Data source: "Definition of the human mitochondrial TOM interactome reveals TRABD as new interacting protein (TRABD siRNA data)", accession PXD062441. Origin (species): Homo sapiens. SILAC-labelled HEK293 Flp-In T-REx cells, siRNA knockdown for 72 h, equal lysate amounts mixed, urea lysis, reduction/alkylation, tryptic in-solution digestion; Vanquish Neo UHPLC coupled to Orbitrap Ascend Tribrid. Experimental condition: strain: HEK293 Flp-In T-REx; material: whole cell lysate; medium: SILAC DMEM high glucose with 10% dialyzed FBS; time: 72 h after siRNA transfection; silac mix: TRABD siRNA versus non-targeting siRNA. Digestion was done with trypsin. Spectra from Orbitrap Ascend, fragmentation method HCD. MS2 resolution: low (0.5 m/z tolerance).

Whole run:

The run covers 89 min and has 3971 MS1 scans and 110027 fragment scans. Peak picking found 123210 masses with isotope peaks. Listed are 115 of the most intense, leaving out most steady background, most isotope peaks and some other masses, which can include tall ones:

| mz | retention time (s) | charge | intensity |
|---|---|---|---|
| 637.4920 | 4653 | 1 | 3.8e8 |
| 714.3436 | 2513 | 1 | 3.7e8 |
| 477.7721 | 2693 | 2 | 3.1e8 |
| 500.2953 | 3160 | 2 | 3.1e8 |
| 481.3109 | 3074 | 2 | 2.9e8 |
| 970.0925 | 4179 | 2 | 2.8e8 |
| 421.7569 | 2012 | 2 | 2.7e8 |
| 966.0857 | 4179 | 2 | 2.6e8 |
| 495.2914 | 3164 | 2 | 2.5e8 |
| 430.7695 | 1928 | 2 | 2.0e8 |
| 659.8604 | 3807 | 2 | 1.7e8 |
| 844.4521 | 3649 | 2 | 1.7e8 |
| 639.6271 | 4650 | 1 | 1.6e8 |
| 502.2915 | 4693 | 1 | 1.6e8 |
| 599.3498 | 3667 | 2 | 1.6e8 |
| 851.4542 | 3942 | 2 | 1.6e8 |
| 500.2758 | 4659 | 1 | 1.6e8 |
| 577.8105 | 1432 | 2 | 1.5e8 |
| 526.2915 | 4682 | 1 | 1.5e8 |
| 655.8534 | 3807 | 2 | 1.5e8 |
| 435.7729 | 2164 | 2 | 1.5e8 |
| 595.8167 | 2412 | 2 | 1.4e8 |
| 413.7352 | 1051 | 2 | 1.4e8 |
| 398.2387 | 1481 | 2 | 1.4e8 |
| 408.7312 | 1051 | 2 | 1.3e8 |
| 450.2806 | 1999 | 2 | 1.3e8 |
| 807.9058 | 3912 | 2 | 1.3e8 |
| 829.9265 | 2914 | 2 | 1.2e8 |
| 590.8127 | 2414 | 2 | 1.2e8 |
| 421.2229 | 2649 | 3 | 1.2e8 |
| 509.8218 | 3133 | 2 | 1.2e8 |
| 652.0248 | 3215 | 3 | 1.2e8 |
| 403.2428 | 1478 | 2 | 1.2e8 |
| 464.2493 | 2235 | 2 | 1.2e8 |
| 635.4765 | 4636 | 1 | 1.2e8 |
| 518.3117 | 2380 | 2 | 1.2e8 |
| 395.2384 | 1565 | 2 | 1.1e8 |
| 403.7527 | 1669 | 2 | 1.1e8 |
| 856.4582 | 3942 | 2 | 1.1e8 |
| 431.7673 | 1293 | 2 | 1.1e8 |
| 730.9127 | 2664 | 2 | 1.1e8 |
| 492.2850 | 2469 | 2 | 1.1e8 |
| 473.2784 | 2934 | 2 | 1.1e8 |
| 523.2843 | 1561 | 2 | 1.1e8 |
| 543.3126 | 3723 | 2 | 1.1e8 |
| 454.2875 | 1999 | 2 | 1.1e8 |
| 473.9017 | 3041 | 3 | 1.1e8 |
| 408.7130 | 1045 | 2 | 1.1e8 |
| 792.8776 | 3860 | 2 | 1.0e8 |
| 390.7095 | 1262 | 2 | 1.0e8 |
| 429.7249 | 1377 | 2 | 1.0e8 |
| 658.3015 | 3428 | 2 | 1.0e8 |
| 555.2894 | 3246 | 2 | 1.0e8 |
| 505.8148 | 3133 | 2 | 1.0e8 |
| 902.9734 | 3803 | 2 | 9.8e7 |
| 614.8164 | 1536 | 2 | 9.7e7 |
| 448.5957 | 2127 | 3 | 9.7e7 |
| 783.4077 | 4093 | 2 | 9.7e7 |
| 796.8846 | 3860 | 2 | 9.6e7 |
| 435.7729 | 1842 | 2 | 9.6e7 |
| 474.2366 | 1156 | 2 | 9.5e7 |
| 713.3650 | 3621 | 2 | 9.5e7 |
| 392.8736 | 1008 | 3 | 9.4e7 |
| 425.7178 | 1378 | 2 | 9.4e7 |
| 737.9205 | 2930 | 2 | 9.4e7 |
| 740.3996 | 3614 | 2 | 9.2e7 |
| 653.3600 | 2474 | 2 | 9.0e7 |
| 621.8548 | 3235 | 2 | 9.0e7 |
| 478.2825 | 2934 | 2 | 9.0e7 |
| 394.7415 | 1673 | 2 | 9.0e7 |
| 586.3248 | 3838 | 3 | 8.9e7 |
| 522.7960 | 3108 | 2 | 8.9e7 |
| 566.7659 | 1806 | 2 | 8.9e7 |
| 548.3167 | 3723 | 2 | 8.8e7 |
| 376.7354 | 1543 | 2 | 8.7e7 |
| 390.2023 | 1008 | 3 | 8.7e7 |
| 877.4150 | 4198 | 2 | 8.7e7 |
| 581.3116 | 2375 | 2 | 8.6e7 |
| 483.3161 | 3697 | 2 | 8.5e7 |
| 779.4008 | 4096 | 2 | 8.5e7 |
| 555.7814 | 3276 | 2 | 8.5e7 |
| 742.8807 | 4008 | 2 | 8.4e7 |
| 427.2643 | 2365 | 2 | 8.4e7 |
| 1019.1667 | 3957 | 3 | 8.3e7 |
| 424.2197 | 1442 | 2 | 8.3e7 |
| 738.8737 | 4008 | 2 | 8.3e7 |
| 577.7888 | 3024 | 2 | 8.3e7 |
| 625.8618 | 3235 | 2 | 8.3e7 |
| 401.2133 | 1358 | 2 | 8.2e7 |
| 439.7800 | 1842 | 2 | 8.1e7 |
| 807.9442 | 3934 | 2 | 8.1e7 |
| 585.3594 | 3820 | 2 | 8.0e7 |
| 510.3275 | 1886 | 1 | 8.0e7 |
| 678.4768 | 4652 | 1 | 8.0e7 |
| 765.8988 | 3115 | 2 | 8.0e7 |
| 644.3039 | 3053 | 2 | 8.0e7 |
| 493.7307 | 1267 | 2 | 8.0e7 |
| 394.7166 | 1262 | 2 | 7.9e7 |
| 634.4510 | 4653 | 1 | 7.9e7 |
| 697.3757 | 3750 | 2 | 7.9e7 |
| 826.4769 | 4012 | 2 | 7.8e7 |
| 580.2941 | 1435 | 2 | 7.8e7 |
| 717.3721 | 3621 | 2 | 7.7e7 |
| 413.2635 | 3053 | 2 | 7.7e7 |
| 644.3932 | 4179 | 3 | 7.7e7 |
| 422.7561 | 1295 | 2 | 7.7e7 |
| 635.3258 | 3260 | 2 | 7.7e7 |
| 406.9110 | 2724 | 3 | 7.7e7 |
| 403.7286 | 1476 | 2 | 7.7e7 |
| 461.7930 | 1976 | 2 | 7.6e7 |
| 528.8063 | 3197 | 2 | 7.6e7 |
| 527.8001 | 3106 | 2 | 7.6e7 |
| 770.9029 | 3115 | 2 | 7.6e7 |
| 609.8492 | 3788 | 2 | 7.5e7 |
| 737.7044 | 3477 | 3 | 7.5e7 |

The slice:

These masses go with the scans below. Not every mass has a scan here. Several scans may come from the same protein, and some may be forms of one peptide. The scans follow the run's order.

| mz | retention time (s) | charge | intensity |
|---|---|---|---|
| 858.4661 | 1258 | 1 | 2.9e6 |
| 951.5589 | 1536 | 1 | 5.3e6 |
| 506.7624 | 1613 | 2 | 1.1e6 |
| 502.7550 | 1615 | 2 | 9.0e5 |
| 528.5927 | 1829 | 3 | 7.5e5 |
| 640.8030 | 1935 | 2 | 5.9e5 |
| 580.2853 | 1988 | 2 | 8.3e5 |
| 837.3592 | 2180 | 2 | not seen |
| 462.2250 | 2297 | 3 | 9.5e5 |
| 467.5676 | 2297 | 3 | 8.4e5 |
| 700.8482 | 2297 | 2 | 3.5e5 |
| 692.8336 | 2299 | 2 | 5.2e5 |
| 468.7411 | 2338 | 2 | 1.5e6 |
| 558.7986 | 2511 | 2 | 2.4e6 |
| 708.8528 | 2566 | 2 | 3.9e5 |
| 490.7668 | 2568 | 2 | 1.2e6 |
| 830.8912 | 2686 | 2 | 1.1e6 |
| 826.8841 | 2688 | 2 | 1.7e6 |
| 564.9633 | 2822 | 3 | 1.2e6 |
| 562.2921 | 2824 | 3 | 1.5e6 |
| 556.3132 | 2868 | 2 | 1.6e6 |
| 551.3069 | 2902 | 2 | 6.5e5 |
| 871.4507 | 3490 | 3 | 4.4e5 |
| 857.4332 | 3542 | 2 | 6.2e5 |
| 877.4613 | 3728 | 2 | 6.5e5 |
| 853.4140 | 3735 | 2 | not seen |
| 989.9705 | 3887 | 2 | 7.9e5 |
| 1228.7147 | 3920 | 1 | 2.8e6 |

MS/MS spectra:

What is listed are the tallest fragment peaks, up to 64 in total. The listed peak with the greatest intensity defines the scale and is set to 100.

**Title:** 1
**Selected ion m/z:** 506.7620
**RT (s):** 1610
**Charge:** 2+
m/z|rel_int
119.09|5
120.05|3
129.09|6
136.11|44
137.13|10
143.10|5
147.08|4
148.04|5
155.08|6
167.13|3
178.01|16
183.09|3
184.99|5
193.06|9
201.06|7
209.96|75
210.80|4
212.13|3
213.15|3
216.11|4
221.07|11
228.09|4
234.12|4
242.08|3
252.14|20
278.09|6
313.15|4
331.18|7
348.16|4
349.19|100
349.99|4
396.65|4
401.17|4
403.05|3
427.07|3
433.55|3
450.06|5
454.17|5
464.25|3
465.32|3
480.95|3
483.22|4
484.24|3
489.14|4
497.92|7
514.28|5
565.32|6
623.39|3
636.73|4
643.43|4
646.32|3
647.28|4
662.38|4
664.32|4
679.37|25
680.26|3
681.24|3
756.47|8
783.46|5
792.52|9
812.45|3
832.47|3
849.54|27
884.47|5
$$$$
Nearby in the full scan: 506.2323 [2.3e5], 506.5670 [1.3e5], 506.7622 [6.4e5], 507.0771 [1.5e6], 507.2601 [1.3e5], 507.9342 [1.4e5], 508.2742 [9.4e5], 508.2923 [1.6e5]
Sequence: YGINTDPPK(+8.01)
Estimated confidence: 99%
Runners-up: -
Source protein: Splicing factor 3B subunit 6 (SF3B6, Q9Y3B4)
Peak labels:
y1+ +K(+8.01): 155.08
y2+ +P: 252.14
y3+ +P: 349.19
y4+ +D: 464.25
y5+ +T: 565.32
y6+ +N: 679.37
y7+ +I: 792.52
y8+ +G: 849.54
b2+ +YG: 221.07
b6+: 664.32
y2-H2O+: 234.12
y6-NH3+: 662.38
y8-NH3+: 832.47
b6-H2O+: 646.32
b6-NH3+: 647.28
a2+: 193.06
y6+ M+1: 680.26

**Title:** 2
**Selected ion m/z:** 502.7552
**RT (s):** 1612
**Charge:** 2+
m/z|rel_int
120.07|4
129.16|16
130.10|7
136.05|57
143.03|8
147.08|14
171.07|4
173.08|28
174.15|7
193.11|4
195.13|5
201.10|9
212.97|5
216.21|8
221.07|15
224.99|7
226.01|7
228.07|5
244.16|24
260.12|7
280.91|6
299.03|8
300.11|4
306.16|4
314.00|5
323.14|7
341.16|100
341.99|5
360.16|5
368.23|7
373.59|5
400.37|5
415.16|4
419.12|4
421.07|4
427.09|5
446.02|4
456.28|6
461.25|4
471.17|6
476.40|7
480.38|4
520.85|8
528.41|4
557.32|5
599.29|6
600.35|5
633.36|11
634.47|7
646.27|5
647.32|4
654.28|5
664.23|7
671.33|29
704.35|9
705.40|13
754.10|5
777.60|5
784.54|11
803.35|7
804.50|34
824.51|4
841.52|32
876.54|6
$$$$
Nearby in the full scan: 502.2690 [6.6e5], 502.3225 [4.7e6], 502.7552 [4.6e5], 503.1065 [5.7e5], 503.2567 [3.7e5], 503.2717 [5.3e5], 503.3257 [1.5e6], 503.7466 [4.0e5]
Relative to scan 1, the neutral mass is about 8.01 Da lighter. The peaks in common include scan 1's b2+ and b6+. Moved by the same mass: that scan's y1+ to 147.08, y2+ to 244.16, y3+ to 341.16, y4+ to 456.28, y5+ to 557.32.
Sequence: YGINTDPPK
Estimated confidence: 99%
Runners-up: -
Source protein: Splicing factor 3B subunit 6 (SF3B6, Q9Y3B4)
Peak labels:
y1+ +K: 147.08
y2+ +P: 244.16
y3+ +P: 341.16
y4+ +D: 456.28
y5+ +T: 557.32
y6+ +N: 671.33
y7+ +I: 784.54
y8+ +G: 841.52
b2+ +YG: 221.07
b6+: 664.23
y1-H2O+: 129.16
y6-NH3+: 654.28
b6-H2O+: 646.27
a2+: 193.11
a3+: 306.16

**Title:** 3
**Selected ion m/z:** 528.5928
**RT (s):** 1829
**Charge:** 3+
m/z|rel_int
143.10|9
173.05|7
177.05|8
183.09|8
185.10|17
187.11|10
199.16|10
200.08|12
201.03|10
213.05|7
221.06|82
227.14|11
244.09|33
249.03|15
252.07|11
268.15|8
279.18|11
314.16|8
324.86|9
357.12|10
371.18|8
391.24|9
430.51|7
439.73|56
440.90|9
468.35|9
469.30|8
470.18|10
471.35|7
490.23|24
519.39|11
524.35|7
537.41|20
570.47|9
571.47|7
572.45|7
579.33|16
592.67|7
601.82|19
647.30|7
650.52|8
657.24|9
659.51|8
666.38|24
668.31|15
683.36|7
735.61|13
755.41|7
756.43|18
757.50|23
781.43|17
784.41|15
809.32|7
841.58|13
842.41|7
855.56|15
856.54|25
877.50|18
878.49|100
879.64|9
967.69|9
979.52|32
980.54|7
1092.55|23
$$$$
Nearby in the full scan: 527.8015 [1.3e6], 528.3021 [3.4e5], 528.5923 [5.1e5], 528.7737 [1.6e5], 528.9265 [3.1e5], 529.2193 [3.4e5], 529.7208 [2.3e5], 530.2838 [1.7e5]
Sequence: TFDQLTPDESK(+8.01)ER(+10.01)
Estimated confidence: 99%
Runners-up: -
Source protein: Reticulocalbin-1 (RCN1, Q15293)
Peak labels:
y1+ +R(+10.01): 185.10
y2+ +E: 314.16
y4+ +SK(+8.01): 537.41
y5+ +E: 666.38
y6+ +D: 781.43
y6++: 391.24
y7+ +P: 878.49
y7++: 439.73
y8+ +T: 979.52
y8++: 490.23
y9+ +L: 1092.55
y11++ +DQ: 668.31
b2+ +TF: 249.03
b9++: 524.35
y4-H2O+: 519.39
y10-H2O++: 601.82
y11-H2O++: 659.51
a2+: 221.06
y7+ M+1: 879.64
y8+ M+1: 980.54

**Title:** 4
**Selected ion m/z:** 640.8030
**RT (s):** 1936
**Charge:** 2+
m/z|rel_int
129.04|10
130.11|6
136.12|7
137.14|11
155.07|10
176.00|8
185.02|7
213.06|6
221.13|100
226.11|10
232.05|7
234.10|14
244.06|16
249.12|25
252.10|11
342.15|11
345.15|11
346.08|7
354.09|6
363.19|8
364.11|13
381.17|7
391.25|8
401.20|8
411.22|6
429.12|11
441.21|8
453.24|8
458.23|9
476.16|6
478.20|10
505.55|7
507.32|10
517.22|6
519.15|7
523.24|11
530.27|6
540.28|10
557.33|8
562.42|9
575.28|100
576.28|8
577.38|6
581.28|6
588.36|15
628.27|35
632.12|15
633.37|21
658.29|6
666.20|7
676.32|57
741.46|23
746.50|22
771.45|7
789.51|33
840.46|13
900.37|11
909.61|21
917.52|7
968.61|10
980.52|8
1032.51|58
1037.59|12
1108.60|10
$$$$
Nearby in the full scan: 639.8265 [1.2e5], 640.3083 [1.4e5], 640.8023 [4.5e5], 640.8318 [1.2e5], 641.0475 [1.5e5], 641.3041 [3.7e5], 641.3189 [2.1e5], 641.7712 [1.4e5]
Compared with scan 3, the neutral mass is about 303.17 Da lighter. Recurring here: scan 3's b2+. Moved by the same mass: scan 3's y4+ to 234.10 (y2+ here), y5+ to 363.19 (y3+ here), y6+ to 478.20 (y4+ here), y7+ to 575.28 (y5+ here), y8+ to 676.32 (y6+ here).
Sequence: TFDQLTPDESK
Estimated confidence: 99%
Runners-up: -
Source protein: Reticulocalbin-1 (RCN1, Q15293)
Peak labels:
y2+ +SK: 234.10
y3+ +E: 363.19
y4+ +D: 478.20
y5+ +P: 575.28
y6+ +T: 676.32
y7+ +L: 789.51
y8+ +Q: 917.52
y9+ +D: 1032.51
b2+ +TF: 249.12
b3+ +D: 364.11
y1-H2O+: 129.04
y3-H2O+: 345.15
y5-H2O+: 557.33
y6-H2O+: 658.29
y7-H2O+: 771.45
y10-H2O++: 581.28
b5-NH3+: 588.36
b8-H2O+: 900.37
a2+: 221.13
precursor-H2O++: 632.12
y5+ M+1: 576.28

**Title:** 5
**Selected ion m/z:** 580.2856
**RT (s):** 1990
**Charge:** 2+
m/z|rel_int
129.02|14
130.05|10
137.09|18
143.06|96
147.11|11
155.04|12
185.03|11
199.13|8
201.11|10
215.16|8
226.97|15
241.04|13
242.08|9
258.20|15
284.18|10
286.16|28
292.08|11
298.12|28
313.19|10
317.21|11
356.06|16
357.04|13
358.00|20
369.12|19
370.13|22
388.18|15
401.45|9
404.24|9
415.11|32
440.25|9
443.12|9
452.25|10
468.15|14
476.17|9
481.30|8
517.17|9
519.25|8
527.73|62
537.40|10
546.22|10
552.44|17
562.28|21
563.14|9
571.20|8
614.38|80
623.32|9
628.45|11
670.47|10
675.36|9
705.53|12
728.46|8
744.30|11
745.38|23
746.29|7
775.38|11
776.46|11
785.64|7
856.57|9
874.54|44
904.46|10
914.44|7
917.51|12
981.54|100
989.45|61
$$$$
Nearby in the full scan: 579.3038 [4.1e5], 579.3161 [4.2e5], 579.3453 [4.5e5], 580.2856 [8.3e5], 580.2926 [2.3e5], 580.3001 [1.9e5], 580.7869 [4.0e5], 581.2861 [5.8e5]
Sequence: (+57.02)-IDEMPEAAVK
Estimated confidence: 85%
Runners-up: none of these (confidence 15%)
Source protein: Hepatoma-derived growth factor (HDGF, P51858)
Peak labels:
y1+ +K: 147.11
y3+ +AV: 317.21
y4+ +A: 388.18
y5+ +E: 517.17
y6+ +P: 614.38
y7+ +M: 745.38
y8+ +E: 874.54
y9+ +D: 989.45
b2+ +(+57.02)-ID: 286.16
b3+ +E: 415.11
b4+ +M: 546.22
b8+: 914.44
y1-H2O+: 129.02
a1+: 143.06
a2+: 258.20
a6+: 744.30
precursor-H2O++: 571.20
y7+ M+1: 746.29

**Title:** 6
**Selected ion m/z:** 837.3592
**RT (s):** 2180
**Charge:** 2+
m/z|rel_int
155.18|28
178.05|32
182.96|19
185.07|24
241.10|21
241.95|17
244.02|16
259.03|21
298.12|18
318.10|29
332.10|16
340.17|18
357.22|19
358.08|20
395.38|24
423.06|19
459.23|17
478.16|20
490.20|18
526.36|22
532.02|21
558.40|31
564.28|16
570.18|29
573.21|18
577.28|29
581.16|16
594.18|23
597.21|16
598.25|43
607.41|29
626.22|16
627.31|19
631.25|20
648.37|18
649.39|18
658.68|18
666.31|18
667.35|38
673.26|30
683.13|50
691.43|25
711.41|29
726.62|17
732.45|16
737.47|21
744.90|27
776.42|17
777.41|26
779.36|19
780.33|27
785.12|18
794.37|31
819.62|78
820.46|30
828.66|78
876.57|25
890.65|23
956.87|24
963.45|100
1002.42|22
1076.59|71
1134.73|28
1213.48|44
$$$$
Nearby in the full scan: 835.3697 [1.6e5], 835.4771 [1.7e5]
Sequence: NAC(+57.02)DHLSGFNVC(+57.02)NR(+10.01)
Estimated confidence: 99%
Runners-up: -
Source protein: Splicing factor 3B subunit 6 (SF3B6, Q9Y3B4)
Peak labels:
y1+ +R(+10.01): 185.07
y3+ +C(+57.02)N: 459.23
y4+ +V: 558.40
y6+ +FN: 819.62
y7+ +G: 876.57
y8+ +S: 963.45
y9+ +L: 1076.59
y10+ +H: 1213.48
y10++: 607.41
y12++ +C(+57.02)D: 744.90
b5+: 598.25
b6+ +L: 711.41
b9+ +SGF: 1002.42
b5-NH3+: 581.16
a3+: 318.10
a5+: 570.18
b7-H2O+ or y13++: 780.33
precursor-H2O++: 828.66
y6+ M+1: 820.46

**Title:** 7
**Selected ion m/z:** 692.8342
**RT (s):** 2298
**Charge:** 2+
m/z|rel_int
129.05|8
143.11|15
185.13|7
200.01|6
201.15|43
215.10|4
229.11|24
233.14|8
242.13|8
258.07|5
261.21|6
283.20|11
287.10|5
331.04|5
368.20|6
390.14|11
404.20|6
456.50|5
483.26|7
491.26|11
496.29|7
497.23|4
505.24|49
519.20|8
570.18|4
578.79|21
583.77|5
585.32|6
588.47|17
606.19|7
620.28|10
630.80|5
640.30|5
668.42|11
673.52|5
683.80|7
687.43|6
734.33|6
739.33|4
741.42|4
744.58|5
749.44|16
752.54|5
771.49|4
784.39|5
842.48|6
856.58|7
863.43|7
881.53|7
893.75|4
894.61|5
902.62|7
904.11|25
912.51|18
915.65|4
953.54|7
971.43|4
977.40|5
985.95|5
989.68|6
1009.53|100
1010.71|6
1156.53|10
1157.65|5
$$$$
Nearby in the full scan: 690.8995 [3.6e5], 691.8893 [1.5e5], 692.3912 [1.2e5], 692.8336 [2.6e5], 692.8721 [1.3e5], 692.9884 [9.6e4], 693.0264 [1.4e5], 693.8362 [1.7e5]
Sequence: DLFPYEESKEK
Estimated confidence: 99%
Runners-up: -
Source protein: Hepatoma-derived growth factor (HDGF, P51858)
Peak labels:
y3+ +KEK: 404.20
y4+ +S: 491.26
y5+ +E: 620.28
y6+ +E: 749.44
y7+ +Y: 912.51
y8+ +P: 1009.53
y8++: 505.24
y9+ +F: 1156.53
y9++: 578.79
b2+ +DL: 229.11
y1-H2O+: 129.05
y2-H2O+: 258.07
a2+: 201.15
precursor-H2O++: 683.80
y8+ M+1: 1010.71
y9+ M+1: 1157.65

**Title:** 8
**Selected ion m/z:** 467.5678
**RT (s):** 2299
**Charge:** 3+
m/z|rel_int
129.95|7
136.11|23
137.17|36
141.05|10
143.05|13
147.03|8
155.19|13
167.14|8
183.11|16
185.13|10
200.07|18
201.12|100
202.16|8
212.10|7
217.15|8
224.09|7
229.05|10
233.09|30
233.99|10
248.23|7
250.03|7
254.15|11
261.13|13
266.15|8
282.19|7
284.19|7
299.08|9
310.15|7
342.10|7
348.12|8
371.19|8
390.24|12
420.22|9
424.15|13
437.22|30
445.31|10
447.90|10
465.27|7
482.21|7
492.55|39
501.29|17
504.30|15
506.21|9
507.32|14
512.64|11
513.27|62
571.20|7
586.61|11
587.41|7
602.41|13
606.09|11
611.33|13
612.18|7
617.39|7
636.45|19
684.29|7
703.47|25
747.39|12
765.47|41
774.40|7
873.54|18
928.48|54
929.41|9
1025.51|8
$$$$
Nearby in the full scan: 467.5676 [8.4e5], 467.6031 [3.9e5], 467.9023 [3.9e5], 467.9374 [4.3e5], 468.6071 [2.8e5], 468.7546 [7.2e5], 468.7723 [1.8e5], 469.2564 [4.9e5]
Against scan 7, this peptide measures about 16.03 Da heavier. Shared peaks include scan 7's b2+. Shifted by that mass: scan 7's y3+ to 420.22, y4+ to 507.32, y6+ to 765.47, y7+ to 928.48, y8+ to 1025.51.
Sequence: DLFPYEESK(+8.01)EK(+8.01)
Estimated confidence: 99%
Runners-up: -
Source protein: Hepatoma-derived growth factor (HDGF, P51858)
Peak labels:
y1+ +K(+8.01): 155.19
y2+ +E: 284.19
y3+ +K(+8.01): 420.22
y4+ +S: 507.32
y6+ +EE: 765.47
y7+ +Y: 928.48
y8+ +P: 1025.51
y8++: 513.27
b2+ +DL: 229.05
b7++: 447.90
y1-H2O+: 137.17
y2-H2O+: 266.15
y8-H2O++: 504.30
b8-H2O++: 482.21
a2+: 201.12
a4+: 445.31
y5+ or b5+: 636.45
imm. Y: 136.11
y7+ M+1: 929.41

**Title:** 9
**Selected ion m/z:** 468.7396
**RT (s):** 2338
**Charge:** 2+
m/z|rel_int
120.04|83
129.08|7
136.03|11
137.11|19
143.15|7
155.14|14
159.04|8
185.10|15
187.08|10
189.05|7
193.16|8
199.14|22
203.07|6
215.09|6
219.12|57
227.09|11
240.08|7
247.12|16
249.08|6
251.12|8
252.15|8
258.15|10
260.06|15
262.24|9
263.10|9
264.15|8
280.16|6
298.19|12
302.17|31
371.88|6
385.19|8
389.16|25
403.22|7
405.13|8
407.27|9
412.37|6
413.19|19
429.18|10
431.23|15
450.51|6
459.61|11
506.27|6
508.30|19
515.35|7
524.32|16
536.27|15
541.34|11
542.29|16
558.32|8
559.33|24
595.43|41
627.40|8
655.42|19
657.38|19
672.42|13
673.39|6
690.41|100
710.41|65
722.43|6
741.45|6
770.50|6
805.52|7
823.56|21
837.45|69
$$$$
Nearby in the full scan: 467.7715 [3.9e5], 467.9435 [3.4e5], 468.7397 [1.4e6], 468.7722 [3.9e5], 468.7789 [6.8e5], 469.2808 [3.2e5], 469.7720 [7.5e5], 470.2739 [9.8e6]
Sequence: VFMQEFK(+8.01)
Estimated confidence: 99%
Runners-up: -
Source protein: Actin-related protein 2/3 complex subunit 2 (ARPC2, O15144)
Peak labels:
y1+ +K(+8.01): 155.14
y2+ +F: 302.17
y3+ +E: 431.23
y4+ +Q: 559.33
y4++: 280.16
y5+ +M: 690.41
y6+ +F: 837.45
b2+ +VF: 247.12
b4+ +MQ: 506.27
y1-H2O+: 137.11
y3-H2O+: 413.19
y4-H2O+: 541.34
y4-NH3+: 542.29
a2+: 219.12
precursor-H2O++: 459.61
imm. F: 120.04

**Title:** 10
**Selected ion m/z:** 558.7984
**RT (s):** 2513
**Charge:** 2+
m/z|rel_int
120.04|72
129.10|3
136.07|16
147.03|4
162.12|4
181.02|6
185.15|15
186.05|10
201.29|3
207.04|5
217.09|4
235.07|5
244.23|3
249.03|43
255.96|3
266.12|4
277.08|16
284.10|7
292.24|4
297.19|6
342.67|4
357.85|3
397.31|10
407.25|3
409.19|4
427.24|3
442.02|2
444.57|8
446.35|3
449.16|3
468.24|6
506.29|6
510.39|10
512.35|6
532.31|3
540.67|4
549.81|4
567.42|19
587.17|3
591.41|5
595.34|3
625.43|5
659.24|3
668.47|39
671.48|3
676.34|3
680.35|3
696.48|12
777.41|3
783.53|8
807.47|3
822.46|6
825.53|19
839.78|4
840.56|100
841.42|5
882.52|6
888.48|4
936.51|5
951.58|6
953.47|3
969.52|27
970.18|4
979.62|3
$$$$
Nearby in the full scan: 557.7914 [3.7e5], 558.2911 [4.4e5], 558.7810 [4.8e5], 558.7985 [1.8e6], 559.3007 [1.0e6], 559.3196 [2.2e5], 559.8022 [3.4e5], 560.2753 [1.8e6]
Sequence: FEGDTGLIVR(+10.01)
Estimated confidence: 99%
Runners-up: -
Source protein: Transcription elongation factor SPT5 (SUPT5H, O00267)
Peak labels:
y1+ +R(+10.01): 185.15
y3+ +IV: 397.31
y4+ +L: 510.39
y5+ +G: 567.42
y6+ +T: 668.47
y7+ +D: 783.53
y8+ +G: 840.56
y9+ +E: 969.52
b2+ +FE: 277.08
b4+ +GD: 449.16
y8-H2O+: 822.46
y9-H2O+: 951.58
b5-H2O+: 532.31
a2+: 249.03
y8+ M+1: 841.42

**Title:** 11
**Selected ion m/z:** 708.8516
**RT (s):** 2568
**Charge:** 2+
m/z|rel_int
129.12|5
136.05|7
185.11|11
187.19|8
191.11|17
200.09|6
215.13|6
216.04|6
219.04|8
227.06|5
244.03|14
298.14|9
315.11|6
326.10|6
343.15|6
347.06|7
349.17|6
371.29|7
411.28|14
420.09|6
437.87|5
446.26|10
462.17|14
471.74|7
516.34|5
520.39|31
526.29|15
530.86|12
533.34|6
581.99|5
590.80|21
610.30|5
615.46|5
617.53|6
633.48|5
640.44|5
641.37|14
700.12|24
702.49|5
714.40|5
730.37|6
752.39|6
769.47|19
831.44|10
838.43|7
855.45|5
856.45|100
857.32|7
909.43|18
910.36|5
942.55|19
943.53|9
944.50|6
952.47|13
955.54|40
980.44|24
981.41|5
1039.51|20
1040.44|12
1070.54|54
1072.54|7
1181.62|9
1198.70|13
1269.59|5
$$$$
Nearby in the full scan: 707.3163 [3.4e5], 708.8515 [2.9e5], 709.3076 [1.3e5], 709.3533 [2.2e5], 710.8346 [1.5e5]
Sequence: FAQDVSQDDLIR(+10.01)
Estimated confidence: 99%
Runners-up: -
Source protein: Vacuolar-sorting protein SNF8 (SNF8, Q96H20)
Peak labels:
y1+ +R(+10.01): 185.11
y2+ +I: 298.14
y3+ +L: 411.28
y4+ +D: 526.29
y5+ +D: 641.37
y6+ +Q: 769.47
y7+ +S: 856.45
y8+ +V: 955.54
y9+ +D: 1070.54
y10+ +Q: 1198.70
y11+ +A: 1269.59
b2+ +FA: 219.04
b3+ +Q: 347.06
b4+ +D: 462.17
y6-NH3+: 752.39
y7-H2O+: 838.43
y10-NH3+: 1181.62
y10-H2O++: 590.80
a2+: 191.11
a5+: 533.34
precursor-H2O++: 700.12
y7+ M+1: 857.32

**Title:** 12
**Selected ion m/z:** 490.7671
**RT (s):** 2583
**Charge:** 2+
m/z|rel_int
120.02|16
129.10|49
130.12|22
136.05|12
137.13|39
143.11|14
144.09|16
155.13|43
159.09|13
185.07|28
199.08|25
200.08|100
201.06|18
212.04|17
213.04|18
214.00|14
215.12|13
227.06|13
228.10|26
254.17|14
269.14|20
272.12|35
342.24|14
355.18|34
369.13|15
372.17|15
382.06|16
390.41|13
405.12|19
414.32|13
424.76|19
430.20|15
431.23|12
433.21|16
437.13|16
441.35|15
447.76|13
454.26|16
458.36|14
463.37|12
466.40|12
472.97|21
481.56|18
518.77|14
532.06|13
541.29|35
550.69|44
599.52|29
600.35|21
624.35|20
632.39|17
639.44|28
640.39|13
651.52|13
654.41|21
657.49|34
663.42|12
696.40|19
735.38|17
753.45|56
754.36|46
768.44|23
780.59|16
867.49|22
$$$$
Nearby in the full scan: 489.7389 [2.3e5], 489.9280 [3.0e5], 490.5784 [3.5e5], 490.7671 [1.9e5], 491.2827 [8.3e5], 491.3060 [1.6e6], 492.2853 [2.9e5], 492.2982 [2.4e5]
Sequence: DPNLWTVK(+8.01)
Estimated confidence: 90%
Runners-up: -
Source protein: Transcription elongation factor SPT5 (SUPT5H, O00267)
Peak labels:
y1+ +K(+8.01): 155.13
y2+ +V: 254.17
y3+ +T: 355.18
y4+ +W: 541.29
y5+ +L: 654.41
y6+ +N: 768.44
y7++ +P: 433.21
b2+ +DP: 213.04
y1-H2O+: 137.13
a2+: 185.07
imm. W: 159.09

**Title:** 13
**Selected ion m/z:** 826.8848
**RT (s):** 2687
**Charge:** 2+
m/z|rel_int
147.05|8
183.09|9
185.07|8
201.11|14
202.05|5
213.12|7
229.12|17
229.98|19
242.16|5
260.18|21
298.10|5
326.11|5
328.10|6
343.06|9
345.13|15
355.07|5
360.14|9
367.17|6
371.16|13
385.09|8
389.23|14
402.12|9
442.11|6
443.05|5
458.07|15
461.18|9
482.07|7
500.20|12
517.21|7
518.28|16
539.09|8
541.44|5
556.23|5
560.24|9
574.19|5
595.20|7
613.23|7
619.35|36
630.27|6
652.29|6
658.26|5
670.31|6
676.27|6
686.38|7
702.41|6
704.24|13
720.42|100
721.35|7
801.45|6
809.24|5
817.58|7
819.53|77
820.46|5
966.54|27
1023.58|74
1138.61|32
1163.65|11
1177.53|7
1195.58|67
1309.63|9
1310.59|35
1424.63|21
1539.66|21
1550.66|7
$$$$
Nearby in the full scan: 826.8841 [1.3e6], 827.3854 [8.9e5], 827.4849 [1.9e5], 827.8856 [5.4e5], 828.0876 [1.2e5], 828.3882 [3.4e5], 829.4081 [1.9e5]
Sequence: IDNDGDGFVTTEELK
Estimated confidence: 99%
Runners-up: -
Source protein: Reticulocalbin-1 (RCN1, Q15293)
Peak labels:
y1+ +K: 147.05
y2+ +L: 260.18
y3+ +E: 389.23
y4+ +E: 518.28
y5+ +T: 619.35
y6+ +T: 720.42
y7+ +V: 819.53
y8+ +F: 966.54
y9+ +G: 1023.58
y10+ +D: 1138.61
y11+ +G: 1195.58
y12+ +D: 1310.59
y13+ +N: 1424.63
y14+ +D: 1539.66
b2+ +ID: 229.12
b3+ +N: 343.06
b4+ +D: 458.07
b6+ +GD: 630.27
y2-H2O+: 242.16
y3-H2O+: 371.16
y4-H2O+: 500.20
y6-H2O+: 702.41
y7-H2O+: 801.45
y11-H2O+: 1177.53
b3-NH3+: 326.11
b6-NH3+: 613.23
b7-NH3+: 670.31
a2+: 201.11
y6+ M+1: 721.35
y7+ M+1: 820.46

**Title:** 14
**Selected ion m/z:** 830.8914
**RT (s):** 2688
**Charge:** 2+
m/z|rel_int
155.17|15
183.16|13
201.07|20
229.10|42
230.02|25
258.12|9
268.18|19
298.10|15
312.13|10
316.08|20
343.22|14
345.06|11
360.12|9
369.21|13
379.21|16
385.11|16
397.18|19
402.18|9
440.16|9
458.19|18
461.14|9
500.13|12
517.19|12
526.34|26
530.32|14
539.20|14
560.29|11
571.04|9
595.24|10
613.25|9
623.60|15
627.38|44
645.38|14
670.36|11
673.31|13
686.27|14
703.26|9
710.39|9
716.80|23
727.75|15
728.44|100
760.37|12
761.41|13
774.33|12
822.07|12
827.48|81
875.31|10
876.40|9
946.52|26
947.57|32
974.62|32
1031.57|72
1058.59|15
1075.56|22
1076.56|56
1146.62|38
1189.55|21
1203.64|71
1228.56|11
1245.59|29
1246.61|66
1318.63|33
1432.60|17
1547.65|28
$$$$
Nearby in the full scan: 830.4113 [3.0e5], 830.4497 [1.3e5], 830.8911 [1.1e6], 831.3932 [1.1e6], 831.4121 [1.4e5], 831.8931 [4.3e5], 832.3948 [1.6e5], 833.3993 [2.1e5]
Compared with scan 13, this peptide measures about 8.01 Da heavier. Recurring here: that scan's b2+, b3+ and b4+. Shifted by that mass: scan 13's y1+ to 155.17, y2+ to 268.18, y3+ to 397.18, y4+ to 526.34, y5+ to 627.38.
Sequence: IDNDGDGFVTTEELK(+8.01)
Estimated confidence: 99%
Runners-up: -
Source protein: Reticulocalbin-1 (RCN1, Q15293)
Peak labels:
y1+ +K(+8.01): 155.17
y2+ +L: 268.18
y3+ +E: 397.18
y4+ +E: 526.34
y5+ +T: 627.38
y6+ +T: 728.44
y7+ +V: 827.48
y8+ +F: 974.62
y9+ +G: 1031.57
y10+ +D: 1146.62
y11+ +G: 1203.64
y12+ +D: 1318.63
y13+ +N: 1432.60
y13++: 716.80
y14+ +D: 1547.65
y14++: 774.33
b2+ +ID: 229.10
b3+ +N: 343.22
b4+ +D: 458.19
y3-H2O+: 379.21
y6-H2O+: 710.39
b4-H2O+: 440.16
b6-NH3+: 613.25
b12-H2O+: 1246.61
a2+: 201.07
precursor-H2O++: 822.07

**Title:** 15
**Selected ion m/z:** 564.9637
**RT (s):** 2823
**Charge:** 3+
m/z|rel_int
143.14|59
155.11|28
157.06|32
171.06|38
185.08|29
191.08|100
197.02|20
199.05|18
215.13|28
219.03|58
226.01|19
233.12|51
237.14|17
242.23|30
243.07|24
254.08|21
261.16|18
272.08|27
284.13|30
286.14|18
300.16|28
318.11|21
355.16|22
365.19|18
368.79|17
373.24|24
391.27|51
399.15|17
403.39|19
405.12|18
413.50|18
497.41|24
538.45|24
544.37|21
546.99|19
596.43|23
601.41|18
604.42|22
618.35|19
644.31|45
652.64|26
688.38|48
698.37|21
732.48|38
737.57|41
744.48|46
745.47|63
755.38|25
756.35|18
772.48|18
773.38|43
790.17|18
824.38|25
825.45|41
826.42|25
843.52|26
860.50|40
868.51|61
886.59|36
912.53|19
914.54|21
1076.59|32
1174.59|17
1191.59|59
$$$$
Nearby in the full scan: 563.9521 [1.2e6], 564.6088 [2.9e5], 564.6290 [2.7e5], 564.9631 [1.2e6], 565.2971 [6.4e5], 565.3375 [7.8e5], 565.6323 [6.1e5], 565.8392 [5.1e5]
Sequence: FAVALDSEQNNIHVK(+8.01)
Estimated confidence: 99%
Runners-up: -
Source protein: Transcription elongation factor SPT5 (SUPT5H, O00267)
Peak labels:
y1+ +K(+8.01): 155.11
y2+ +V: 254.08
y3+ +H: 391.27
y5+ +NI: 618.35
y6+ +N: 732.48
y7+ +Q: 860.50
y9+ +SE: 1076.59
y10+ +D: 1191.59
y10++: 596.43
y12++ +AL: 688.38
y14++ +AV: 773.38
b2+ +FA: 219.03
b3+ +V: 318.11
b10++: 538.45
y2-NH3+: 237.14
y3-H2O+: 373.24
y5-NH3+: 601.41
y10-NH3+: 1174.59
b3-H2O+: 300.16
a2+: 191.08

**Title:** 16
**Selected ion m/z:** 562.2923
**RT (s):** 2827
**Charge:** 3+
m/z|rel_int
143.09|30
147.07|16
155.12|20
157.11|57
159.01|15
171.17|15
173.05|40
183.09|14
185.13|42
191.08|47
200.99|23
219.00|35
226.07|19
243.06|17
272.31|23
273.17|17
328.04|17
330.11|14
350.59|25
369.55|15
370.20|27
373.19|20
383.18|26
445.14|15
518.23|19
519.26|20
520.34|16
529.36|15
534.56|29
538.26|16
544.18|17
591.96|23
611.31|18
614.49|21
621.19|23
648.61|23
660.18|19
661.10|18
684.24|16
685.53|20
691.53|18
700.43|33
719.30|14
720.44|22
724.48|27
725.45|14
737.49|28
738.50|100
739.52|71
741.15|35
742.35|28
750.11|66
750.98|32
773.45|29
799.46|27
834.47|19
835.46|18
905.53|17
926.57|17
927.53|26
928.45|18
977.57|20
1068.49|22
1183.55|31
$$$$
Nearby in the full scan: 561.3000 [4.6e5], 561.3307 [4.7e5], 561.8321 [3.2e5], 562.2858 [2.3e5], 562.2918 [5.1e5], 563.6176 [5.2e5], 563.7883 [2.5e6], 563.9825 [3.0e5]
Against scan 15, this peptide measures about 8.01 Da lighter. Shared peaks include that scan's b2+ and b10++. Shifted by that mass: scan 15's y1+ to 147.07, y3+ to 383.18, y6+ to 724.48, y9+ to 1068.49, y10+ to 1183.55.
Sequence: FAVALDSEQNNIHVK
Estimated confidence: 99%
Runners-up: -
Source protein: Transcription elongation factor SPT5 (SUPT5H, O00267)
Peak labels:
y1+ +K: 147.07
y3+ +HV: 383.18
y6+ +NNI: 724.48
y8+++ +EQ: 328.04
y9+ +S: 1068.49
y10+ +D: 1183.55
y12++ +AL: 684.24
b2+ +FA: 219.00
b10++: 538.26
b13++ +NIH: 720.44
b2-H2O+: 200.99
b10-H2O++: 529.36
a2+: 191.08
y6+ M+1: 725.45

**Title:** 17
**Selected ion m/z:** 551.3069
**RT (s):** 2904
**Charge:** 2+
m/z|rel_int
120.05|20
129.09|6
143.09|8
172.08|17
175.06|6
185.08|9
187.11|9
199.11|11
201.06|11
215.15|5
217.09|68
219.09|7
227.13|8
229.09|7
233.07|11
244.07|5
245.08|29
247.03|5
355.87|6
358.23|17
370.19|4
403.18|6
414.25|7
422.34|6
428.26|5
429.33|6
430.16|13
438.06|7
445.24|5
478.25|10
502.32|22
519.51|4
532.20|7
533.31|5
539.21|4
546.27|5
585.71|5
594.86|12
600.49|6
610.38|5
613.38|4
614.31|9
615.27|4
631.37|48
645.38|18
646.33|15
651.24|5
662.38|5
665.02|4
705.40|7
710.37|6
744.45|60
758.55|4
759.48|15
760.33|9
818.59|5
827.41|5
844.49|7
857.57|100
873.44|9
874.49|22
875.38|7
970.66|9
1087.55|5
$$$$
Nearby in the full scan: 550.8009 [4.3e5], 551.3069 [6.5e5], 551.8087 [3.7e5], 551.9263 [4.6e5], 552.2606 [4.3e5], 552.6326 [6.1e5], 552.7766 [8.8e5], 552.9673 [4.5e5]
Sequence: MILLEVNNR
Estimated confidence: 99%
Runners-up: -
Source protein: Actin-related protein 2/3 complex subunit 2 (ARPC2, O15144)
Peak labels:
y1+ +R: 175.06
y3+ +NN: 403.18
y4+ +V: 502.32
y5+ +E: 631.37
y6+ +L: 744.45
y7+ +L: 857.57
y7++: 429.33
y8+ +I: 970.66
b2+ +MI: 245.08
b3+ +L: 358.23
b5+ +LE: 600.49
y5-H2O+: 613.38
y5-NH3+: 614.31
b2-H2O+: 227.13
a2+: 217.09
y5-NH3+ M+1: 615.27

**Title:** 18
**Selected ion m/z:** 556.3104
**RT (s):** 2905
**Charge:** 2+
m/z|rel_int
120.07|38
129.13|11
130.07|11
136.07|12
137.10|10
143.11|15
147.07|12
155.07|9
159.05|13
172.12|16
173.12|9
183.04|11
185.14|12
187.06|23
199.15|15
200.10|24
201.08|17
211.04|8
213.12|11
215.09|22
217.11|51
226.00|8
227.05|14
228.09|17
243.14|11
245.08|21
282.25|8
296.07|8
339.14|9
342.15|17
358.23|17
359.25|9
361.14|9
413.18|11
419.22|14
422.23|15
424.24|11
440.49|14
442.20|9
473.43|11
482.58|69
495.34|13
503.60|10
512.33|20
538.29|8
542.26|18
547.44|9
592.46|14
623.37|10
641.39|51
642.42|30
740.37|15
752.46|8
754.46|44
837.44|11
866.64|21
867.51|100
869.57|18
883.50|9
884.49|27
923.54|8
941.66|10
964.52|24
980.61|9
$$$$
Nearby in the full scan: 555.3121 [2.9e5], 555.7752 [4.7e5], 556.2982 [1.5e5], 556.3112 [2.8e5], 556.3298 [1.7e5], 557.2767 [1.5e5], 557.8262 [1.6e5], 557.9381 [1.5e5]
Relative to scan 17, this peptide measures about 10.01 Da heavier. Shared peaks include that scan's b2+ and b3+. Moved by the same mass: that scan's y1+ to 185.14, y3+ to 413.18, y4+ to 512.33, y5+ to 641.39, y6+ to 754.46.
Sequence: MILLEVNNR(+10.01)
Estimated confidence: 99%
Runners-up: -
Source protein: Actin-related protein 2/3 complex subunit 2 (ARPC2, O15144)
Peak labels:
y1+ +R(+10.01): 185.14
y3+ +NN: 413.18
y4+ +V: 512.33
y5+ +E: 641.39
y6+ +L: 754.46
y7+ +L: 867.51
y8+ +I: 980.61
b2+ +MI: 245.08
b3+ +L: 358.23
y2-NH3+: 282.25
y5-H2O+: 623.37
b2-H2O+: 227.05
a2+: 217.11
precursor-H2O++: 547.44

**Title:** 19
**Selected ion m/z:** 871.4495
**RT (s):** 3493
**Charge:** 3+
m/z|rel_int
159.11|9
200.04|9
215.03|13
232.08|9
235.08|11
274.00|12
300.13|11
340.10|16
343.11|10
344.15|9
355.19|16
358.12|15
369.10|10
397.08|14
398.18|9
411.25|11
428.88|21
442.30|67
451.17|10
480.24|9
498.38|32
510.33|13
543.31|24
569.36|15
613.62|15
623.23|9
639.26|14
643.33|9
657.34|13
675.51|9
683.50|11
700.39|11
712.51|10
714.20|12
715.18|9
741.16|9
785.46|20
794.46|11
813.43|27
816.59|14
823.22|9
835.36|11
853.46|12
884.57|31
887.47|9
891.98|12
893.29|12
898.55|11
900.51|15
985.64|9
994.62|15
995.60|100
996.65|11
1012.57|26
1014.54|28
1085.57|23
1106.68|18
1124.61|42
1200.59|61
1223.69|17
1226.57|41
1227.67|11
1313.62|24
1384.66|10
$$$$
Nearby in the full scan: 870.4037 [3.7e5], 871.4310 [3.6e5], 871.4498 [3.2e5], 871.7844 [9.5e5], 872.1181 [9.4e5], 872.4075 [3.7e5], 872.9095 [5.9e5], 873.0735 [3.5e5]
Sequence: GIYK(+8.01)DDIAQVDYVEPSQNTISLK(+8.01)
Estimated confidence: 99%
Runners-up: -
Source protein: Transcription elongation factor SPT5 (SUPT5H, O00267)
Peak labels:
y3+ +SLK(+8.01): 355.19
y5+ +TI: 569.36
y6+ +N: 683.50
y8+ +SQ: 898.55
y9+ +P: 995.60
y9++: 498.38
y10+ +E: 1124.61
y11+ +V: 1223.69
y16++: 900.51
y18++ +DI: 1014.54
b6+: 700.39
b7+ +I: 813.43
b8+ +A: 884.57
b9+ +Q: 1012.57
b11+ +VD: 1226.57
y7-NH3+: 794.46
a4+: 442.30
a7+: 785.46
y9+ M+1: 996.65
b11+ M+1: 1227.67

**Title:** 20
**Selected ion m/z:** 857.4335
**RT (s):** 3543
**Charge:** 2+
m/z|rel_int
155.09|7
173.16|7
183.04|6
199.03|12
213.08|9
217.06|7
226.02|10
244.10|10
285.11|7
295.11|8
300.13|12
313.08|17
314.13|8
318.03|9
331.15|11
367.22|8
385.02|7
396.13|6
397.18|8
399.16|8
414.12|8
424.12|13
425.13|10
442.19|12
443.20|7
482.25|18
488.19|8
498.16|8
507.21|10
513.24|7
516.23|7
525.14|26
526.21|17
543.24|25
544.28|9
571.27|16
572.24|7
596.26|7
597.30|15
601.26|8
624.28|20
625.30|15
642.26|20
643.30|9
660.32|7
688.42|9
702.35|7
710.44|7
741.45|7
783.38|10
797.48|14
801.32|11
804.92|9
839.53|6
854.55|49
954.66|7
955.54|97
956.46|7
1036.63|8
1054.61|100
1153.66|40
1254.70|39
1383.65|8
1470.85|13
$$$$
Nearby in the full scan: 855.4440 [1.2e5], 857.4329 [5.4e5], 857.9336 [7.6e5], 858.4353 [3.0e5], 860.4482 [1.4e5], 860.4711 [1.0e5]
Sequence: ENSETVVTGSLDDLVK(+8.01)
Estimated confidence: 99%
Runners-up: -
Source protein: Superkiller complex protein 8 (SKIC8, Q9GZS3)
Peak labels:
y1+ +K(+8.01): 155.09
y3+ +LV: 367.22
y4+ +D: 482.25
y5+ +D: 597.30
y6+ +L: 710.44
y7+ +S: 797.48
y8+ +G: 854.55
y9+ +T: 955.54
y10+ +V: 1054.61
y11+ +V: 1153.66
y12+ +T: 1254.70
y13+ +E: 1383.65
y14+ +S: 1470.85
b2+ +EN: 244.10
b3+ +S: 331.15
b6+ +ETV: 660.32
y10-H2O+: 1036.63
b2-H2O+: 226.02
b3-H2O+: 313.08
b4-H2O+: 442.19
b5-H2O+: 543.24
b6-H2O+: 642.26
b7-H2O+: 741.45
y9+ M+1: 956.46

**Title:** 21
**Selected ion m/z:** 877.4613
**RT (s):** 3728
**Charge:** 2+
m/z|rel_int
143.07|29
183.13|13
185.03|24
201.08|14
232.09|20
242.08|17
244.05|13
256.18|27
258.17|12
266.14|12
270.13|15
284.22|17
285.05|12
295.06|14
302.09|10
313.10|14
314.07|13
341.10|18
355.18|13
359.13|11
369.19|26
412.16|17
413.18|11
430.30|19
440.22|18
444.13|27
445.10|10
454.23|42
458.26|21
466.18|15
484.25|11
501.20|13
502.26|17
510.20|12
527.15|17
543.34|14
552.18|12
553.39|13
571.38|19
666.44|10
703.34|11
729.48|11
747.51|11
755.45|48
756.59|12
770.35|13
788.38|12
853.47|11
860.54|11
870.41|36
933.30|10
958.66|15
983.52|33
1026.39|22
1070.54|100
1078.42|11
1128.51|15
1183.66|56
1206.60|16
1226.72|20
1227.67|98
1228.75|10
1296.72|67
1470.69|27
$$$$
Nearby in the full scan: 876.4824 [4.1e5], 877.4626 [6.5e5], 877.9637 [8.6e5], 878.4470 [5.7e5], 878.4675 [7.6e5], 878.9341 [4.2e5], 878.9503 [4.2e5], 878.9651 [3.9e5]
Sequence: EATGVLLSIDGEDGIVR(+10.01)
Estimated confidence: 99%
Runners-up: -
Source protein: Transcription elongation factor SPT5 (SUPT5H, O00267)
Peak labels:
y1+ +R(+10.01): 185.03
y2+ +V: 284.22
y4+ +GI: 454.23
y7+ +GED: 755.45
y8+ +D: 870.41
y9+ +I: 983.52
y10+ +S: 1070.54
y11+ +L: 1183.66
y12+ +L: 1296.72
b2+ +EA: 201.08
b3+ +T: 302.09
b4+ +G: 359.13
b5+ +V: 458.26
b6+ +L: 571.38
b15+: 1470.69
y2-H2O+: 266.14
b2-H2O+: 183.13
b4-H2O+: 341.10
b5-H2O+: 440.22
b6-H2O+: 553.39
b7-H2O+: 666.44
a5+: 430.30
a6+: 543.34
y7+ M+1: 756.59

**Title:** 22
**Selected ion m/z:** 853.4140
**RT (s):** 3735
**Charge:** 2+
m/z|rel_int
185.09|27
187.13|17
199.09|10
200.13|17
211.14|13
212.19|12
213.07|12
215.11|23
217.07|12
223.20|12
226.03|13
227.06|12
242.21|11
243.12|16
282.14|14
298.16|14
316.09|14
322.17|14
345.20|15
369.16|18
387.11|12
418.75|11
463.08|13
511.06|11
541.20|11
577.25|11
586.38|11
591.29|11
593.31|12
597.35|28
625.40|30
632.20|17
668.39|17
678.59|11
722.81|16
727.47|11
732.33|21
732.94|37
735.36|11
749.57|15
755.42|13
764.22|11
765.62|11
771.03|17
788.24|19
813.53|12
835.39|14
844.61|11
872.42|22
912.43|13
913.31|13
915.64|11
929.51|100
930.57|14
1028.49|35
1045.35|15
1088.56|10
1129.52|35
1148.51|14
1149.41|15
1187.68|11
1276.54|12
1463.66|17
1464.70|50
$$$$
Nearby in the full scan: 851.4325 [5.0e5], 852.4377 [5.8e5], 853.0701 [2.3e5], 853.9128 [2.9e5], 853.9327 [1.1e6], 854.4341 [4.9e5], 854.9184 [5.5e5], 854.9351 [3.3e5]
Sequence: DVTNFTVGGFAPMSPR(+10.01)
Estimated confidence: 99%
Runners-up: -
Source protein: Transcription elongation factor SPT5 (SUPT5H, O00267)
Peak labels:
y1+ +R(+10.01): 185.09
y2+ +P: 282.14
y3+ +S: 369.16
y5+ +PM: 597.35
y6+ +A: 668.39
y8+ +GF: 872.42
y9+ +G: 929.51
y10+ +V: 1028.49
y11+ +T: 1129.52
y12+ +F: 1276.54
b2+ +DV: 215.11
b3+ +T: 316.09
b5+ +NF: 577.25
y9-NH3+: 912.43
b3-H2O+: 298.16
a2+: 187.13
precursor-H2O++: 844.61
y9+ M+1: 930.57

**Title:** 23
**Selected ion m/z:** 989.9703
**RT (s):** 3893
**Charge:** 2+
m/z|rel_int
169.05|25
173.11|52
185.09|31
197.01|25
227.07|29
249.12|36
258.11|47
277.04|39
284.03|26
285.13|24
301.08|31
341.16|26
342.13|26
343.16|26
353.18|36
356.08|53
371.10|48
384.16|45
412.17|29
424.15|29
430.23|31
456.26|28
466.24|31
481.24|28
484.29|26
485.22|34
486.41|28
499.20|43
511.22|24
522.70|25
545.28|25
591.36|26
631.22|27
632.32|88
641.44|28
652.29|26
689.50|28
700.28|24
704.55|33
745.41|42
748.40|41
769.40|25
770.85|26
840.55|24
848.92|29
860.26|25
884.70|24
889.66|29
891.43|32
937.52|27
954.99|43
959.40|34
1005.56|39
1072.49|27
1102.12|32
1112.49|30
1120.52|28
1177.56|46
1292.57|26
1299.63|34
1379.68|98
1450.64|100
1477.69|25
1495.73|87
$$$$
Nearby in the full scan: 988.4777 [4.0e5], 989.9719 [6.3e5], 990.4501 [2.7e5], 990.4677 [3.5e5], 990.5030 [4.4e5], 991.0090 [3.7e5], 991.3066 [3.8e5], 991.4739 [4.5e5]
Sequence: SLGGDVASDGDFLIFEGNR(+10.01)
Estimated confidence: 99%
Runners-up: -
Source protein: Transcription elongation factor SPT5 (SUPT5H, O00267)
Peak labels:
y1+ +R(+10.01): 185.09
y3+ +GN: 356.08
y4+ +E: 485.22
y5+ +F: 632.32
y6+ +I: 745.41
y8+ +FL: 1005.56
y9+ +D: 1120.52
y10+ +G: 1177.56
y11+ +D: 1292.57
y12+ +S: 1379.68
y13+ +A: 1450.64
b3+ +SLG: 258.11
b5+ +GD: 430.23
y18-H2O++: 937.52
b5-H2O+: 412.17
b6-H2O+: 511.22
a2+: 173.11

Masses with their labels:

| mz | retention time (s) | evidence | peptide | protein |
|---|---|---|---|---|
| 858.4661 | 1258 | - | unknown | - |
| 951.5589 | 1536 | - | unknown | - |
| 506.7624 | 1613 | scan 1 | YGINTDPPK(+8.01) | SF3B6 |
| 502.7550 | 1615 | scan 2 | YGINTDPPK | SF3B6 |
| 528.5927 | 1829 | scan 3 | TFDQLTPDESK(+8.01)ER(+10.01) | RCN1 |
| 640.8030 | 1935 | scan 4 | TFDQLTPDESK | RCN1 |
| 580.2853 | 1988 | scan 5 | (+57.02)-IDEMPEAAVK | HDGF |
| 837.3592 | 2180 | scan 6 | NAC(+57.02)DHLSGFNVC(+57.02)NR(+10.01) | SF3B6 |
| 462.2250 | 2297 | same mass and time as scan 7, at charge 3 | DLFPYEESKEK | HDGF |
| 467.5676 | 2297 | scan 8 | DLFPYEESK(+8.01)EK(+8.01) | HDGF |
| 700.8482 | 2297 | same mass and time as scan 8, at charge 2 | DLFPYEESK(+8.01)EK(+8.01) | HDGF |
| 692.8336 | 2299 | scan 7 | DLFPYEESKEK | HDGF |
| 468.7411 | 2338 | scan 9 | VFMQEFK(+8.01) | ARPC2 |
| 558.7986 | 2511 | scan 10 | FEGDTGLIVR(+10.01) | SUPT5H |
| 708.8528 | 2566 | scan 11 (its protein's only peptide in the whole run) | FAQDVSQDDLIR(+10.01) | SNF8 (rests on one peptide) |
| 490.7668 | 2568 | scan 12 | DPNLWTVK(+8.01) | SUPT5H |
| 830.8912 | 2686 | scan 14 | IDNDGDGFVTTEELK(+8.01) | RCN1 |
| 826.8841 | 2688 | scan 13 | IDNDGDGFVTTEELK | RCN1 |
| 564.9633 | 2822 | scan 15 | FAVALDSEQNNIHVK(+8.01) | SUPT5H |
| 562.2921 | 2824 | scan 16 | FAVALDSEQNNIHVK | SUPT5H |
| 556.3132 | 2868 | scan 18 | MILLEVNNR(+10.01) | ARPC2 |
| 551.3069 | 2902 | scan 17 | MILLEVNNR | ARPC2 |
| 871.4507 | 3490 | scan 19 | GIYK(+8.01)DDIAQVDYVEPSQNTISLK(+8.01) | SUPT5H |
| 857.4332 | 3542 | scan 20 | ENSETVVTGSLDDLVK(+8.01) | SKIC8 |
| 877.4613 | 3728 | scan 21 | EATGVLLSIDGEDGIVR(+10.01) | SUPT5H |
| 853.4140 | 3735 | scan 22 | DVTNFTVGGFAPMSPR(+10.01) | SUPT5H |
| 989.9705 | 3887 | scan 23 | SLGGDVASDGDFLIFEGNR(+10.01) | SUPT5H |
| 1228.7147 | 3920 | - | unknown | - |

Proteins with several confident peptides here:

- Scans 1, 2 and 6: 2 peptides of Splicing factor 3B subunit 6 (SF3B6, Q9Y3B4). These scans cover residues 72-85 and 117-125 of its 125 residues.
- Scans 3, 4, 13 and 14: 3 peptides of Reticulocalbin-1 (RCN1, Q15293). These scans cover residues 71-83 and 91-105 of its 331 residues.
- Scans 5, 7 and 8: 2 peptides of Hepatoma-derived growth factor (HDGF, P51858). These scans cover residues 30-39 and 62-72 of its 240 residues.
- Scans 9, 17 and 18: 2 peptides of Actin-related protein 2/3 complex subunit 2 (ARPC2, O15144). These scans cover residues 1-9 and 180-186 of its 300 residues.
- Scans 10, 12, 15, 16, 19, 21, 22 and 23: 7 peptides of Transcription elongation factor SPT5 (SUPT5H, O00267). These scans cover residues 176-183, 284-306, 347-365, 485-494, 583-597, 653-668 and 1050-1066 of its 1087 residues.